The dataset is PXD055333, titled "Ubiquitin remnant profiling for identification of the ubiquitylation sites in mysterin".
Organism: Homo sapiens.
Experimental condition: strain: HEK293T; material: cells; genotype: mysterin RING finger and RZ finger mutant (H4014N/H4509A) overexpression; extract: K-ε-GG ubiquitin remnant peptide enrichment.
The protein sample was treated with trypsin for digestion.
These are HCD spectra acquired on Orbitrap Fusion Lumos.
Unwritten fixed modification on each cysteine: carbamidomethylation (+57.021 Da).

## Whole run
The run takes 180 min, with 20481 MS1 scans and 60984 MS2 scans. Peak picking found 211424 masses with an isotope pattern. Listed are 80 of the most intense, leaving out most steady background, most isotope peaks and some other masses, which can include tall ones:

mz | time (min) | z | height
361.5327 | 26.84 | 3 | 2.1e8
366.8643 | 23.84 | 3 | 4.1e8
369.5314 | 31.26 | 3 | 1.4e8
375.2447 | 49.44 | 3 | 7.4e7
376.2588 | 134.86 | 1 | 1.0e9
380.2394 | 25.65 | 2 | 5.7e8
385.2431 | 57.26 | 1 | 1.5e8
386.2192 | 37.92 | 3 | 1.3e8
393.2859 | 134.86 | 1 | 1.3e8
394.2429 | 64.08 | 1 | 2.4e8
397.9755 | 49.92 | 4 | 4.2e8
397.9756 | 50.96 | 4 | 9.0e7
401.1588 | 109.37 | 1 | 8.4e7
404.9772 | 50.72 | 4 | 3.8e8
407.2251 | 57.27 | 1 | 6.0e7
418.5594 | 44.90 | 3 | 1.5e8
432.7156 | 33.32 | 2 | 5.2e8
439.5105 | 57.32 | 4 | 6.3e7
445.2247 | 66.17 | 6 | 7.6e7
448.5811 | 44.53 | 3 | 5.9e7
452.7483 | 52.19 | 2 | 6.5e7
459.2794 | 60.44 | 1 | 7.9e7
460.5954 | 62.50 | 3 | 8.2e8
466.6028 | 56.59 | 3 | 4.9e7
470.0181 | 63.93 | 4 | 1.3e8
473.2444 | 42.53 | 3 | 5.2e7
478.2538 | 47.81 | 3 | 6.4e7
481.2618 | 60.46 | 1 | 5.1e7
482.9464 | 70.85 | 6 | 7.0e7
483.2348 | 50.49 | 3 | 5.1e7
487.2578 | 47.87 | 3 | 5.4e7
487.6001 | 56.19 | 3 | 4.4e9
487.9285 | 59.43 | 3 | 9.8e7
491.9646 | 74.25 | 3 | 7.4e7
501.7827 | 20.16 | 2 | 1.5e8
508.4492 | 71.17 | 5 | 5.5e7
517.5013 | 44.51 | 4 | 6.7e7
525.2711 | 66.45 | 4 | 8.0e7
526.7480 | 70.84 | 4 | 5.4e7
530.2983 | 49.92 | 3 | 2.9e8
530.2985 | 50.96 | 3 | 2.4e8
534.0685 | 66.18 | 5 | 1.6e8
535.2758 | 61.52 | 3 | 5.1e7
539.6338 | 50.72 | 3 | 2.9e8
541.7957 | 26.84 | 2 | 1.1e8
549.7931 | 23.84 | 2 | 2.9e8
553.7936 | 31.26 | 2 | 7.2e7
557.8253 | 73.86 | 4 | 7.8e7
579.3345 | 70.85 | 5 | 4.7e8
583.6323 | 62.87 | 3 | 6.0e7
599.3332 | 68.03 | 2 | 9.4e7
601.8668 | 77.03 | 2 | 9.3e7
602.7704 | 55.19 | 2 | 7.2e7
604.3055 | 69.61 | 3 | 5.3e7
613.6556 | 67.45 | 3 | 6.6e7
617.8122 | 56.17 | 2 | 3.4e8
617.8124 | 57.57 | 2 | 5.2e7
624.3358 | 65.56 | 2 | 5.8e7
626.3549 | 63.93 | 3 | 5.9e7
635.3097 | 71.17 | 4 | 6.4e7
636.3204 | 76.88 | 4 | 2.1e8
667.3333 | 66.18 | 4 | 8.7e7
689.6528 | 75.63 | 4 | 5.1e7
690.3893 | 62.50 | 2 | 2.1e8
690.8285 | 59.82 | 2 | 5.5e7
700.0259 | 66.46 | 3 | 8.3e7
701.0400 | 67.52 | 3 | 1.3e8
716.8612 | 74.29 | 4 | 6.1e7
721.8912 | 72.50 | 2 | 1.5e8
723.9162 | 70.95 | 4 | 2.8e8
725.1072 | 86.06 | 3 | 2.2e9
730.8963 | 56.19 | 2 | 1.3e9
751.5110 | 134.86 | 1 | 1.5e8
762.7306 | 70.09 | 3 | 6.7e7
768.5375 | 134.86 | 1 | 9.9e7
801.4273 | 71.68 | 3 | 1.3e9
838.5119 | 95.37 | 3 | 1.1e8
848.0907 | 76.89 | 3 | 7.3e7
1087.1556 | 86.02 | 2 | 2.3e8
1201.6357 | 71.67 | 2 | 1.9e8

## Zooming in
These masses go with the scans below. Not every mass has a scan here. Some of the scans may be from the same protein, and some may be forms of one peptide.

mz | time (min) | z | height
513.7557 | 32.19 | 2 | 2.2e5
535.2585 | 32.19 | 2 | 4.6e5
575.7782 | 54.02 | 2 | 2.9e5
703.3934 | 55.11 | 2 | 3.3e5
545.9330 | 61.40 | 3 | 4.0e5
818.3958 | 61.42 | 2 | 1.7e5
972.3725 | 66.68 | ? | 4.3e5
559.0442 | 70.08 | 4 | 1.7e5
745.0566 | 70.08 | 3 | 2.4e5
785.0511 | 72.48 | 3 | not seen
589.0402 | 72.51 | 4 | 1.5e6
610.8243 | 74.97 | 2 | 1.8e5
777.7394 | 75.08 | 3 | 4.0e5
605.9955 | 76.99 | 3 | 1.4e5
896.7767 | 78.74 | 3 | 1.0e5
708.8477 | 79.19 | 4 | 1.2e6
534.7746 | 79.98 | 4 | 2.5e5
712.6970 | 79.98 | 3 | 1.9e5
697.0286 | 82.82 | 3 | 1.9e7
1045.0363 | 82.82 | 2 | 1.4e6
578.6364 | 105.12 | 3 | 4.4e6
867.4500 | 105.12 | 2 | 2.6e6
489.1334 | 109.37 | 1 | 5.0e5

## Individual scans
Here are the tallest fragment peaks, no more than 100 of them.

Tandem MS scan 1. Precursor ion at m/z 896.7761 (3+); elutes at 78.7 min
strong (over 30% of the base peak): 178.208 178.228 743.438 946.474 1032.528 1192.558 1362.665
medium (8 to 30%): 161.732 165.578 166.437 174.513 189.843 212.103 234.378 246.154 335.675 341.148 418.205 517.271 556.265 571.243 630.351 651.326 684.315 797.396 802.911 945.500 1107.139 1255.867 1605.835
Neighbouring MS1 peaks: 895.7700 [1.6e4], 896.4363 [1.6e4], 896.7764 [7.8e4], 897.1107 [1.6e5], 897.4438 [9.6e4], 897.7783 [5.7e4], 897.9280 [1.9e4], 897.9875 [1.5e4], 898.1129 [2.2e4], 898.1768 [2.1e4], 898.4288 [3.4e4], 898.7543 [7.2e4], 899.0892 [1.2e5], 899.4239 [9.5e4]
Likeliest peptide: PNETELIESAK[+114.0429]GICSSDILVQDR (0.99)
Protein: E3 ubiquitin-protein ligase RNF213 (RNF213, Q63HN8)
Fragment matches: y3 +QDR at 418.205 | y4 +V at 517.271 | y5 +L at 630.351 | y6 +I at 743.438 | y8 +SD at 945.500 | y9 +S at 1032.528 | y10 +C at 1192.558 | y12 +GI at 1362.665 | y13^2 +K[+114.0429] at 802.911 | y16^2 +ESA at 946.474 | b2 +PN at 212.103 | b3 +E at 341.148 | b5 +TE at 571.243 | b6 +L at 684.315 | b7 +I at 797.396

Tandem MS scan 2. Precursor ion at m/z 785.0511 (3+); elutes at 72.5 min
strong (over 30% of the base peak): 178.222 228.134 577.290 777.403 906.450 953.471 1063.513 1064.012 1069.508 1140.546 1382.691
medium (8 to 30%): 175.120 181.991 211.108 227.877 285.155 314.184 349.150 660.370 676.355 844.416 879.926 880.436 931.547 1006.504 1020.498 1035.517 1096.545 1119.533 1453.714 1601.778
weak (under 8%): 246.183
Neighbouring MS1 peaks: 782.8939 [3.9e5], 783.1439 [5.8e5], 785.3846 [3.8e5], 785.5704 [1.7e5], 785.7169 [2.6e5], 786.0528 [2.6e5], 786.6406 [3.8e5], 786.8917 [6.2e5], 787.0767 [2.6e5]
Likeliest peptide: VQGYFASFAK[+114.0429]AYETVCK[+114.0429]R (0.50); else other (0.50)
Protein: E3 ubiquitin-protein ligase RNF213 (RNF213, Q63HN8), if the peptide is right
Fragment matches: y1 +R at 175.120 | y3 +CK[+114.0429] at 577.290 | y4 +V at 676.355 | y5 +T at 777.403 | y6 +E at 906.450 | y7 +Y at 1069.508 | y8 +A at 1140.546 | y9 +K[+114.0429] at 1382.691 | y10 +A at 1453.714 | y12^2 +SF at 844.416 | y13^2 +A at 879.926 | y14^2 +F at 953.471 | y16^2 +GY at 1063.513 | b2 +VQ at 228.134 | b3 +G at 285.155 | b2-NH3 at 211.108 | b15-NH3^2 at 880.436 | int AK[+114.0429] at 314.184 | int QGY at 349.150 | y16^2+i at 1064.012

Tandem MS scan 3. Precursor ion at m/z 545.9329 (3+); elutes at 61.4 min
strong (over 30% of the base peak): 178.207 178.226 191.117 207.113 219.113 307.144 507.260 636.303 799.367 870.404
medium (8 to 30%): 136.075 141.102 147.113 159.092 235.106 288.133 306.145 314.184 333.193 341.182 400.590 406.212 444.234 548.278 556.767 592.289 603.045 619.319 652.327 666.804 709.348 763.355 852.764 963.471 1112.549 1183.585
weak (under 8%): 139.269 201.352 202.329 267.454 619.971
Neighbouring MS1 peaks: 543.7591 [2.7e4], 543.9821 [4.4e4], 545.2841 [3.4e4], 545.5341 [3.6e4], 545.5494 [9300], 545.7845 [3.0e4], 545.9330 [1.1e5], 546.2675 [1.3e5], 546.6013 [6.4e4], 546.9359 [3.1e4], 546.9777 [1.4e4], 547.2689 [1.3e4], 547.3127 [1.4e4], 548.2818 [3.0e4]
Likeliest peptide: FASFAK[+114.0429]AYETVCK (0.99)
Protein: E3 ubiquitin-protein ligase RNF213 (RNF213, Q63HN8)
Fragment matches: y1 +K at 147.113 | y2 +C at 307.144 | y3 +V at 406.212 | y4 +T at 507.260 | y5 +E at 636.303 | y6 +Y at 799.367 | y7 +A at 870.404 | y8 +K[+114.0429] at 1112.549 | y9 +A at 1183.585 | y9^2 at 592.289 | y11^2 +SF at 709.348 | b2 +FA at 219.113 | b3 +S at 306.145 | b3-H2O at 288.133 | a2 at 191.117 | int SF-CO at 207.113 | int SF at 235.106 | int AK[+114.0429] at 314.184 | Imm-Y at 136.075

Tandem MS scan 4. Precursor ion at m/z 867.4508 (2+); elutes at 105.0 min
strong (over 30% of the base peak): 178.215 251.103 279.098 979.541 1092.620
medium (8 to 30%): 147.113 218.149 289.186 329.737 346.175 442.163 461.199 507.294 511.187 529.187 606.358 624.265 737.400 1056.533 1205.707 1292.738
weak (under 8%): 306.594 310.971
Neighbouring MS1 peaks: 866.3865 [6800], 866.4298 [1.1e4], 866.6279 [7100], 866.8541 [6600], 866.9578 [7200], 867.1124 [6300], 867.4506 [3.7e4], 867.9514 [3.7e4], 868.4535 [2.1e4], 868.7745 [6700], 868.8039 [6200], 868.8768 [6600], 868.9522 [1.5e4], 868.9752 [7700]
Likeliest peptide: DYYSLIK[+114.0429]MVFAAAK (0.99)
Protein: E3 ubiquitin-protein ligase RNF213 (RNF213, Q63HN8)
Fragment matches: y1 +K at 147.113 | y2 +A at 218.149 | y3 +A at 289.186 | y5 +FA at 507.294 | y6 +V at 606.358 | y7 +M at 737.400 | y8 +K[+114.0429] at 979.541 | y9 +I at 1092.620 | y10 +L at 1205.707 | y11 +S at 1292.738 | b2 +DY at 279.098 | b3 +Y at 442.163 | b4 +S at 529.187 | b4-H2O at 511.187 | b5-H2O at 624.265 | a2 at 251.103

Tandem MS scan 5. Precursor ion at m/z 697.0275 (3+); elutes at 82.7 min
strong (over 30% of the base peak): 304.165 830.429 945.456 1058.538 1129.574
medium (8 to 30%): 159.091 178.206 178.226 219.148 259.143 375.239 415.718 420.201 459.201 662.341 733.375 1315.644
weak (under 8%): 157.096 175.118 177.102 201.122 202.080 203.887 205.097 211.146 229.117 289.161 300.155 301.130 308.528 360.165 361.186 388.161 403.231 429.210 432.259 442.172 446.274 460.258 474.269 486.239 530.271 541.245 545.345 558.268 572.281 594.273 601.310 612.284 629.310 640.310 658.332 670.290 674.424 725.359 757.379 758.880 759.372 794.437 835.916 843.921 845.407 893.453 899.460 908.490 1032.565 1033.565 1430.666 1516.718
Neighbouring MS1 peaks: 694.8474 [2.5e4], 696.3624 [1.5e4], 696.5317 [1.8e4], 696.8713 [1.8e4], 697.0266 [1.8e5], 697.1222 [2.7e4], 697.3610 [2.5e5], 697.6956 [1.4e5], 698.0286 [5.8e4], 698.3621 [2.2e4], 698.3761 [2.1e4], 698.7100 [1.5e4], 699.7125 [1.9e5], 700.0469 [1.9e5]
Likeliest peptide: VGFVGISNWALDPAK[+114.0429]MNR (0.99)
Protein: E3 ubiquitin-protein ligase RNF213 (RNF213, Q63HN8)
Fragment matches: y1 +R at 175.118 | y2 +N at 289.161 | y3 +M at 420.201 | y4 +K[+114.0429] at 662.341 | y5 +A at 733.375 | y6 +P at 830.429 | y6^2 at 415.718 | y7 +D at 945.456 | y8 +L at 1058.538 | y9 +A at 1129.574 | y10 +W at 1315.644 | y10^2 at 658.332 | y12 +SN at 1516.718 | y14^2 +GI at 843.921 | y15^2 +V at 893.453 | b2 +VG at 157.096 | b3 +F at 304.165 | b4 +V at 403.231 | b5 +G at 460.258 | b8-NH3 at 757.379 | a4 at 375.239 | a5 at 432.259 | int GF-CO at 177.102 | int IS at 201.122 | int SN at 202.080 | int GF at 205.097 | int LD at 229.117 | int ALD at 300.155 | int NW at 301.130 | int GFVG at 361.186 | int SNW at 388.161 | Imm-W at 159.091

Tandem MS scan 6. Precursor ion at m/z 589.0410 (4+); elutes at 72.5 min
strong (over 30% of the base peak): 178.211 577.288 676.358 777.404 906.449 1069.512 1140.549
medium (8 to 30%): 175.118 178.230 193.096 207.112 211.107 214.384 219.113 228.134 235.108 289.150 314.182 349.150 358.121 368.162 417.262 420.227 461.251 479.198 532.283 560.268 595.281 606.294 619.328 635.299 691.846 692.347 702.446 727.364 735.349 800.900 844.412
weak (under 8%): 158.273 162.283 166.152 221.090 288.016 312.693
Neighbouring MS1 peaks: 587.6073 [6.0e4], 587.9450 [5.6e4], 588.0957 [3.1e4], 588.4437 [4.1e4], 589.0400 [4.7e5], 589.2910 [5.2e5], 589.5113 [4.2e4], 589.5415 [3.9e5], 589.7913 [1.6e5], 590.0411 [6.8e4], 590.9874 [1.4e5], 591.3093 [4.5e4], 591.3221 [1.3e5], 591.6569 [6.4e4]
Likeliest peptide: VQGYFASFAK[+114.0429]AYETVCK[+114.0429]R (0.90)
Protein: E3 ubiquitin-protein ligase RNF213 (RNF213, Q63HN8)
Fragment matches: y1 +R at 175.118 | y2 +K[+114.0429] at 417.262 | y3 +C at 577.288 | y3^2 at 289.150 | y4 +V at 676.358 | y5 +T at 777.404 | y6 +E at 906.449 | y7 +Y at 1069.512 | y8 +A at 1140.549 | y9^2 +K[+114.0429] at 691.846 | y10^2 +A at 727.364 | y11^2 +F at 800.900 | y12^2 +S at 844.412 | b2 +VQ at 228.134 | b5 +GYF at 595.281 | y3-NH3 at 560.268 | b2-NH3 at 211.107 | b7-H2O at 735.349 | int GY-CO at 193.096 | int SF-CO at 207.112 | int FA at 219.113 | int GY at 221.090 | int SF at 235.108 | int AK[+114.0429] at 314.182 | int QGY at 349.150 | int GYF at 368.162 | int FAK[+114.0429] at 461.251 | y9^2+i at 692.347

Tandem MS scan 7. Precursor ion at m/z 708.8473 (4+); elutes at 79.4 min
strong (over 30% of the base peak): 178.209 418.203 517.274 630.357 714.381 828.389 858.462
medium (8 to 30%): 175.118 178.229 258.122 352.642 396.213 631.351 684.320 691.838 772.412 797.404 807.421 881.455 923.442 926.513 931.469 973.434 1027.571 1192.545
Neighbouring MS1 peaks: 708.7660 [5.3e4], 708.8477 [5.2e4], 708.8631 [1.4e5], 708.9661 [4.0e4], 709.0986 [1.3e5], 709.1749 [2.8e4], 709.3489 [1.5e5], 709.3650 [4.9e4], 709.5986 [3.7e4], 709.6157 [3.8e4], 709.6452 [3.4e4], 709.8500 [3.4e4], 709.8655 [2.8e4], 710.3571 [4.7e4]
Against scan 1, this peptide measures about 144.05 Da heavier. The peaks in common include scan 1's y3, y4, y5 and y10.
Likeliest peptide: GSPNETELIESAK[+114.0429]GICSSDILVQDR (0.90)
Protein: E3 ubiquitin-protein ligase RNF213 (RNF213, Q63HN8)
Fragment matches: y1 +R at 175.118 | y3 +QD at 418.203 | y4 +V at 517.274 | y5 +L at 630.357 | y7 +DI at 858.462 | y10 +CSS at 1192.545 | b8 at 828.389 | b9-H2O at 923.442 | int PNETEL at 684.320

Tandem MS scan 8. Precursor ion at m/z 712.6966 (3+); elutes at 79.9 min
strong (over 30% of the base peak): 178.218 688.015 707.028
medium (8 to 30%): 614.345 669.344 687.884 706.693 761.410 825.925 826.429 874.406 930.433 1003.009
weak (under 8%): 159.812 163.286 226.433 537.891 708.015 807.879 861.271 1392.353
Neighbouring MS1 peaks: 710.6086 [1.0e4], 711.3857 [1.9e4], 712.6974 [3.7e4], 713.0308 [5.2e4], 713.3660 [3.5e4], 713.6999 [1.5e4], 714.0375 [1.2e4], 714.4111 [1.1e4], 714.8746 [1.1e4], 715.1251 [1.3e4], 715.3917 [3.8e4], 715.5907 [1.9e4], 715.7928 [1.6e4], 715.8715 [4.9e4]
Likeliest peptide: QDK[+114.0429]EFFGLRDYYSLIK (0.90)
Protein: E3 ubiquitin-protein ligase RNF213 (RNF213, Q63HN8)
Fragment matches: y10^2 at 614.345 | y11^2 +F at 687.884 | y12^2 +F at 761.410 | y13^2 +E at 825.925 | b14-NH3^2 at 930.433 | p-H2O^3 at 706.693 | p-NH3^3 at 707.028 | y13^2+i at 826.429

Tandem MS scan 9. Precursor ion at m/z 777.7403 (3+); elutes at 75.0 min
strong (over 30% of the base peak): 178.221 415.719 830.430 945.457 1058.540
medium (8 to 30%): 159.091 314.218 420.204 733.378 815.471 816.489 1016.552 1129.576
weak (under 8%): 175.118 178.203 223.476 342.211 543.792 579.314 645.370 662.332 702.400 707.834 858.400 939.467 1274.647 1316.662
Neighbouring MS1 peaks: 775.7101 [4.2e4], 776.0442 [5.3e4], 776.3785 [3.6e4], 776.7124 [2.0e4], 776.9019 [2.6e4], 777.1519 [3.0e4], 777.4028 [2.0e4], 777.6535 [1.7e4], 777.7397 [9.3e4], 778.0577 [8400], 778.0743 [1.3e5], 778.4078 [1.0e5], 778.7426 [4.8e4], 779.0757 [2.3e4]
Relative to scan 5, this peptide measures about 242.14 Da heavier. Shared peaks include that scan's y3, y4, y5, y6, y6^2, y7, y8 and y9. Moved by the same mass: that scan's b4 to 645.370 (b5 here), b5 to 702.400 (b6 here).
Likeliest peptide: K[+114.0429]VGFVGISNWALDPAK[+114.0429]MNR (0.80); else other (0.20)
Protein: E3 ubiquitin-protein ligase RNF213 (RNF213, Q63HN8), if the peptide is right
Fragment matches: y1 +R at 175.118 | y3 +MN at 420.204 | y4 +K[+114.0429] at 662.332 | y5 +A at 733.378 | y6 +P at 830.430 | y6^2 at 415.719 | y7 +D at 945.457 | y8 +L at 1058.540 | y9 +A at 1129.576 | b2 +K[+114.0429]V at 342.211 | b5 +GFV at 645.370 | b6 +G at 702.400 | b7 +I at 815.471 | b9 +SN at 1016.552 | a2 at 314.218 | Imm-W at 159.091

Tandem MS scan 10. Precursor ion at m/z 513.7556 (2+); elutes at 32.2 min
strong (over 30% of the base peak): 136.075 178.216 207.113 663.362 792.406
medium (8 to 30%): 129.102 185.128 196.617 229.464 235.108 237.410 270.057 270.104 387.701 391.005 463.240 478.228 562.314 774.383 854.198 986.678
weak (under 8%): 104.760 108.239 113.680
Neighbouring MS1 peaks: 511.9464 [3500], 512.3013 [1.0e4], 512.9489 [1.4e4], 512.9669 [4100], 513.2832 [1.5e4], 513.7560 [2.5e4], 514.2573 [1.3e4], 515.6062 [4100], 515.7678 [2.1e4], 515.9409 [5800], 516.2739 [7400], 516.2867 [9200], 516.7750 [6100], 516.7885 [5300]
Likeliest peptide: AYETVCKR (0.99)
Protein: E3 ubiquitin-protein ligase RNF213 (RNF213, Q63HN8)
Fragment matches: y3 +CKR at 463.240 | y4 +V at 562.314 | y5 +T at 663.362 | y6 +E at 792.406 | b2 +AY at 235.108 | y6-H2O at 774.383 | y6-H2O^2 at 387.701 | a2 at 207.113 | Imm-Y at 136.075

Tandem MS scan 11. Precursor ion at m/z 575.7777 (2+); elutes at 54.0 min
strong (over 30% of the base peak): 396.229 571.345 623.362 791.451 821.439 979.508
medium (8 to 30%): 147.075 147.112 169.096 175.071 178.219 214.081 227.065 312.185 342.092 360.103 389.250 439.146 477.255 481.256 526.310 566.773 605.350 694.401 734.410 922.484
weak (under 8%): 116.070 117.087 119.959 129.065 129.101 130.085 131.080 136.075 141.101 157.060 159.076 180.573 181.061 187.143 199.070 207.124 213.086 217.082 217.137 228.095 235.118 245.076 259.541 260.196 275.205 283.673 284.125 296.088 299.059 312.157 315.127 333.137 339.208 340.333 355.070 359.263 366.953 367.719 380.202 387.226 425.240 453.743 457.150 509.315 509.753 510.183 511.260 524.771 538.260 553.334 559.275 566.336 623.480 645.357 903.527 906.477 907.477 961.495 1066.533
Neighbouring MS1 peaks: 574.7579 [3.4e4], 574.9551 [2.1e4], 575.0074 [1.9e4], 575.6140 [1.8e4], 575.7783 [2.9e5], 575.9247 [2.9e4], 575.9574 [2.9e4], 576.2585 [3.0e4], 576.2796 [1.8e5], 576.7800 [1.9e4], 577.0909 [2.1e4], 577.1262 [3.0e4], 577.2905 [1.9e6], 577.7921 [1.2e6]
Likeliest peptide: EDDPAPHK[+114.0429]K (0.99)
Protein: E3 ubiquitin-protein ligase RNF213 (RNF213, Q63HN8)
Fragment matches: y1 +K at 147.112 | y2 +K[+114.0429] at 389.250 | y3 +H at 526.310 | y4 +P at 623.362 | y4^2 at 312.185 | y5 +A at 694.401 | y6 +P at 791.451 | y6^2 at 396.229 | y7 +D at 906.477 | y7^2 at 453.743 | y8^2 +D at 511.260 | b2 +ED at 245.076 | b3 +D at 360.103 | y1-H2O at 129.101 | y1-NH3 at 130.085 | y4-H2O at 605.350 | b2-H2O at 227.065 | b3-H2O at 342.092 | b4-H2O at 439.146 | b5-H2O at 510.183 | a2 at 217.082 | p-H2O^2 at 566.773 | int PA-CO at 141.101 | int PA at 169.096 | int PH-CO at 207.124 | int DP at 213.086 | int PH at 235.118 | int DPA at 284.125 | int HK[+114.0429] at 380.202 | int PHK[+114.0429] at 477.255

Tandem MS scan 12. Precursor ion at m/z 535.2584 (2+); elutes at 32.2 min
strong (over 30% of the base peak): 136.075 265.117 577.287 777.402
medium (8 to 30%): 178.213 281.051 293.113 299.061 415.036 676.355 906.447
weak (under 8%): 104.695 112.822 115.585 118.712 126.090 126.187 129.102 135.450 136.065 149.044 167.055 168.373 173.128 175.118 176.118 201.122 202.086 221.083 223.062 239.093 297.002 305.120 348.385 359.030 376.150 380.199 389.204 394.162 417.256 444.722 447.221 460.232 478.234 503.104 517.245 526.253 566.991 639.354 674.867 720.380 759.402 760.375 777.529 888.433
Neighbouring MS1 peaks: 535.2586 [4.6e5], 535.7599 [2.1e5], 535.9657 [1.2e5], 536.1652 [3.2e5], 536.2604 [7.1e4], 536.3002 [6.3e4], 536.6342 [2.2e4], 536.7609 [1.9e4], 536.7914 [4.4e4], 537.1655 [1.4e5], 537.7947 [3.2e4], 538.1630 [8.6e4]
Against scan 6, the neutral mass is about 1283.63 Da lighter. Recurring here: that scan's y1, y2, y3, y4, y5 and y6.
Likeliest peptide: YETVCK[+114.0429]R (0.99)
Protein: E3 ubiquitin-protein ligase RNF213 (RNF213, Q63HN8)
Fragment matches: y1 +R at 175.118 | y2 +K[+114.0429] at 417.256 | y3 +C at 577.287 | y4 +V at 676.355 | y5 +T at 777.402 | y5^2 at 389.204 | y6 +E at 906.447 | b2 +YE at 293.113 | b3 +T at 394.162 | y5-NH3 at 760.375 | y5-H2O^2 at 380.199 | y6-H2O at 888.433 | y6-H2O^2 at 444.722 | b3-H2O at 376.150 | a2 at 265.117 | p-H2O^2 at 526.253 | int TV-CO at 173.128 | int TV at 201.122 | Imm-Y at 136.075

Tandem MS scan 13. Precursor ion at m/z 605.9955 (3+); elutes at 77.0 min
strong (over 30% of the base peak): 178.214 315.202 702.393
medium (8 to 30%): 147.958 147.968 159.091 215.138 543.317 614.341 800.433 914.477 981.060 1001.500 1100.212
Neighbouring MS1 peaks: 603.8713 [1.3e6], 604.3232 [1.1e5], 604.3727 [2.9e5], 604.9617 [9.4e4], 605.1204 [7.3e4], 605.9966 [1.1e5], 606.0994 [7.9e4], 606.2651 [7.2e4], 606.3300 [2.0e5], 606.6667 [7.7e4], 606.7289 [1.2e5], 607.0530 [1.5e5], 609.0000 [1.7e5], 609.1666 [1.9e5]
Likeliest peptide: K[+114.0429]VGFVGISNWALDPAK (0.90)
Protein: E3 ubiquitin-protein ligase RNF213 (RNF213, Q63HN8)
Fragment matches: y3 +PAK at 315.202 | y5 +LD at 543.317 | y6 +A at 614.341 | y7 +W at 800.433 | y8 +N at 914.477 | y9 +S at 1001.500 | b6 at 702.393 | Imm-W at 159.091

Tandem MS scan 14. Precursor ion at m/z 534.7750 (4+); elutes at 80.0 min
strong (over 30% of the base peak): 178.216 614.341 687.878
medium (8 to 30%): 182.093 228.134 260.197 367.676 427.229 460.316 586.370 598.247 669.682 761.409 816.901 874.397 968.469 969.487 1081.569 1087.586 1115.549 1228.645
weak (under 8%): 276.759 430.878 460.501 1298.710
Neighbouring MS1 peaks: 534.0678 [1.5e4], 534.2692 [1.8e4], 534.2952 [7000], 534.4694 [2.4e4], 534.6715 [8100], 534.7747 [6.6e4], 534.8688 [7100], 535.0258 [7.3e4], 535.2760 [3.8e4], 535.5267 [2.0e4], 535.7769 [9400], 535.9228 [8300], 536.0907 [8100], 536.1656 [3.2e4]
Same neutral mass as scan 8, in a different charge state and at about the same time. Recurring here: scan 8's y10^2, y11^2 and y12^2.
Likeliest peptide: QDK[+114.0429]EFFGLRDYYSLIK (0.90)
Protein: E3 ubiquitin-protein ligase RNF213 (RNF213, Q63HN8)
Fragment matches: y2 +IK at 260.197 | y4 +SL at 460.316 | y10^2 at 614.341 | y11^2 +F at 687.878 | y12^2 +F at 761.409 | b4-NH3 at 598.247

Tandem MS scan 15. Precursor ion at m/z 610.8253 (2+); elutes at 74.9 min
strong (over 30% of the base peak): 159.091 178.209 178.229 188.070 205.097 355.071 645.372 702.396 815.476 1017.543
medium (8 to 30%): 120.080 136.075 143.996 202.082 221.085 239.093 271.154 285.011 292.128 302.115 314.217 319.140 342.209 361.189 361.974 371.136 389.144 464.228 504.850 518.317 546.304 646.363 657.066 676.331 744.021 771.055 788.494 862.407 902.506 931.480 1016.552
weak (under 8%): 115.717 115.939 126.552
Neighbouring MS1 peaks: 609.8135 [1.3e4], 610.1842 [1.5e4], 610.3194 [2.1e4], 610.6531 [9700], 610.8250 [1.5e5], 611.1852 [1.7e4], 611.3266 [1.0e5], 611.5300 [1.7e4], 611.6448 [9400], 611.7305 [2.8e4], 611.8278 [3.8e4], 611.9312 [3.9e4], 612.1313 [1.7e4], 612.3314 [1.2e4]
Likeliest peptide: K[+114.0429]VGFVGISNW (0.99)
Protein: E3 ubiquitin-protein ligase RNF213 (RNF213, Q63HN8)
Fragment matches: y1 +W at 205.097 | y2 +N at 319.140 | b2 +K[+114.0429]V at 342.209 | b4 +GF at 546.304 | b5 +V at 645.372 | b6 +G at 702.396 | b7 +I at 815.476 | b8 +S at 902.506 | b9 +N at 1016.552 | y2-NH3 at 302.115 | y3-NH3 at 389.144 | y8-NH3 at 862.407 | a2 at 314.217 | int SN at 202.082 | int GFVG at 361.189 | Imm-F at 120.080 | Imm-W at 159.091

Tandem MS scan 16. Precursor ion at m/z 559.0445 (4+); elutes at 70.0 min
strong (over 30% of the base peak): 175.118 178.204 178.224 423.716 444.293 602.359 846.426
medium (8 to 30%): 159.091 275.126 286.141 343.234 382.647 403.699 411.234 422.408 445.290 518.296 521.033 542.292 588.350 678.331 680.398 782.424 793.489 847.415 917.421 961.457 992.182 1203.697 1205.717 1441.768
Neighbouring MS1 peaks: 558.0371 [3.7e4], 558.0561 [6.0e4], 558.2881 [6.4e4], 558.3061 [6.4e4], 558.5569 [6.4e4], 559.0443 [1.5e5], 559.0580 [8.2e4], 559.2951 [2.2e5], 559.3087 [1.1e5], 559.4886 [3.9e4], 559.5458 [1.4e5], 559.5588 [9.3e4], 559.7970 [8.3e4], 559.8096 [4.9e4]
Likeliest peptide: KVGFVGISNWALDPAK[+114.0429]M[+15.9949]NR (0.90)
Protein: E3 ubiquitin-protein ligase RNF213 (RNF213, Q63HN8)
Fragment matches: y1 +R at 175.118 | y4 +K[+114.0429]M[+15.9949]N at 678.331 | y6 +PA at 846.426 | y6^2 at 423.716 | y7 +D at 961.457 | b6 at 588.350 | y6-CH4SO at 782.424 | int PAK[+114.0429] at 411.234 | Imm-W at 159.091

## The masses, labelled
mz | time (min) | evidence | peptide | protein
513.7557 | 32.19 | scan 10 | AYETVCKR | RNF213
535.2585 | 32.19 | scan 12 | YETVCK[+114.0429]R | RNF213
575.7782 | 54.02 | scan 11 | EDDPAPHK[+114.0429]K | RNF213
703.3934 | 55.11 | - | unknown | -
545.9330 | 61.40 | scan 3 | FASFAK[+114.0429]AYETVCK | RNF213
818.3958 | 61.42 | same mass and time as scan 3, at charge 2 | FASFAK[+114.0429]AYETVCK | RNF213
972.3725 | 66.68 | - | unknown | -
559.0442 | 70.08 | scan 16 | KVGFVGISNWALDPAK[+114.0429]M[+15.9949]NR | RNF213
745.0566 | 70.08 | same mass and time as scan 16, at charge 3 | KVGFVGISNWALDPAK[+114.0429]M[+15.9949]NR | RNF213
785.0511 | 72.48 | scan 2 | VQGYFASFAK[+114.0429]AYETVCK[+114.0429]R (only a guess) | RNF213, if the peptide is right
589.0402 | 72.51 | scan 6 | VQGYFASFAK[+114.0429]AYETVCK[+114.0429]R | RNF213
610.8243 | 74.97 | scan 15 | K[+114.0429]VGFVGISNW | RNF213
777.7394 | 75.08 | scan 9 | K[+114.0429]VGFVGISNWALDPAK[+114.0429]MNR (uncertain) | RNF213, if the peptide is right
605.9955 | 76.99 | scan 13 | K[+114.0429]VGFVGISNWALDPAK | RNF213
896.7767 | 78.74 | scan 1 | PNETELIESAK[+114.0429]GICSSDILVQDR | RNF213
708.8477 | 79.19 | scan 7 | GSPNETELIESAK[+114.0429]GICSSDILVQDR | RNF213
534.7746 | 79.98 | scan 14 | QDK[+114.0429]EFFGLRDYYSLIK | RNF213
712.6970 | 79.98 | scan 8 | QDK[+114.0429]EFFGLRDYYSLIK | RNF213
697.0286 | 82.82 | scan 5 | VGFVGISNWALDPAK[+114.0429]MNR | RNF213
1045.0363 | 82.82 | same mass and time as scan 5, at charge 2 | VGFVGISNWALDPAK[+114.0429]MNR | RNF213
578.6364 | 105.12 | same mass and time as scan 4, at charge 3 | DYYSLIK[+114.0429]MVFAAAK | RNF213
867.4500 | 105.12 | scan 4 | DYYSLIK[+114.0429]MVFAAAK | RNF213
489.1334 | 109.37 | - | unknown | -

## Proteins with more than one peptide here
- Scans 1, 3, 4, 5, 6, 7, 8, 10, 11, 12, 13, 14, 15 and 16: 13 peptides of E3 ubiquitin-protein ligase RNF213 (RNF213, Q63HN8). These scans cover residues 2870-2896 and 2903-2968 of its 5207 residues. Scans 2 and 9 may belong here too.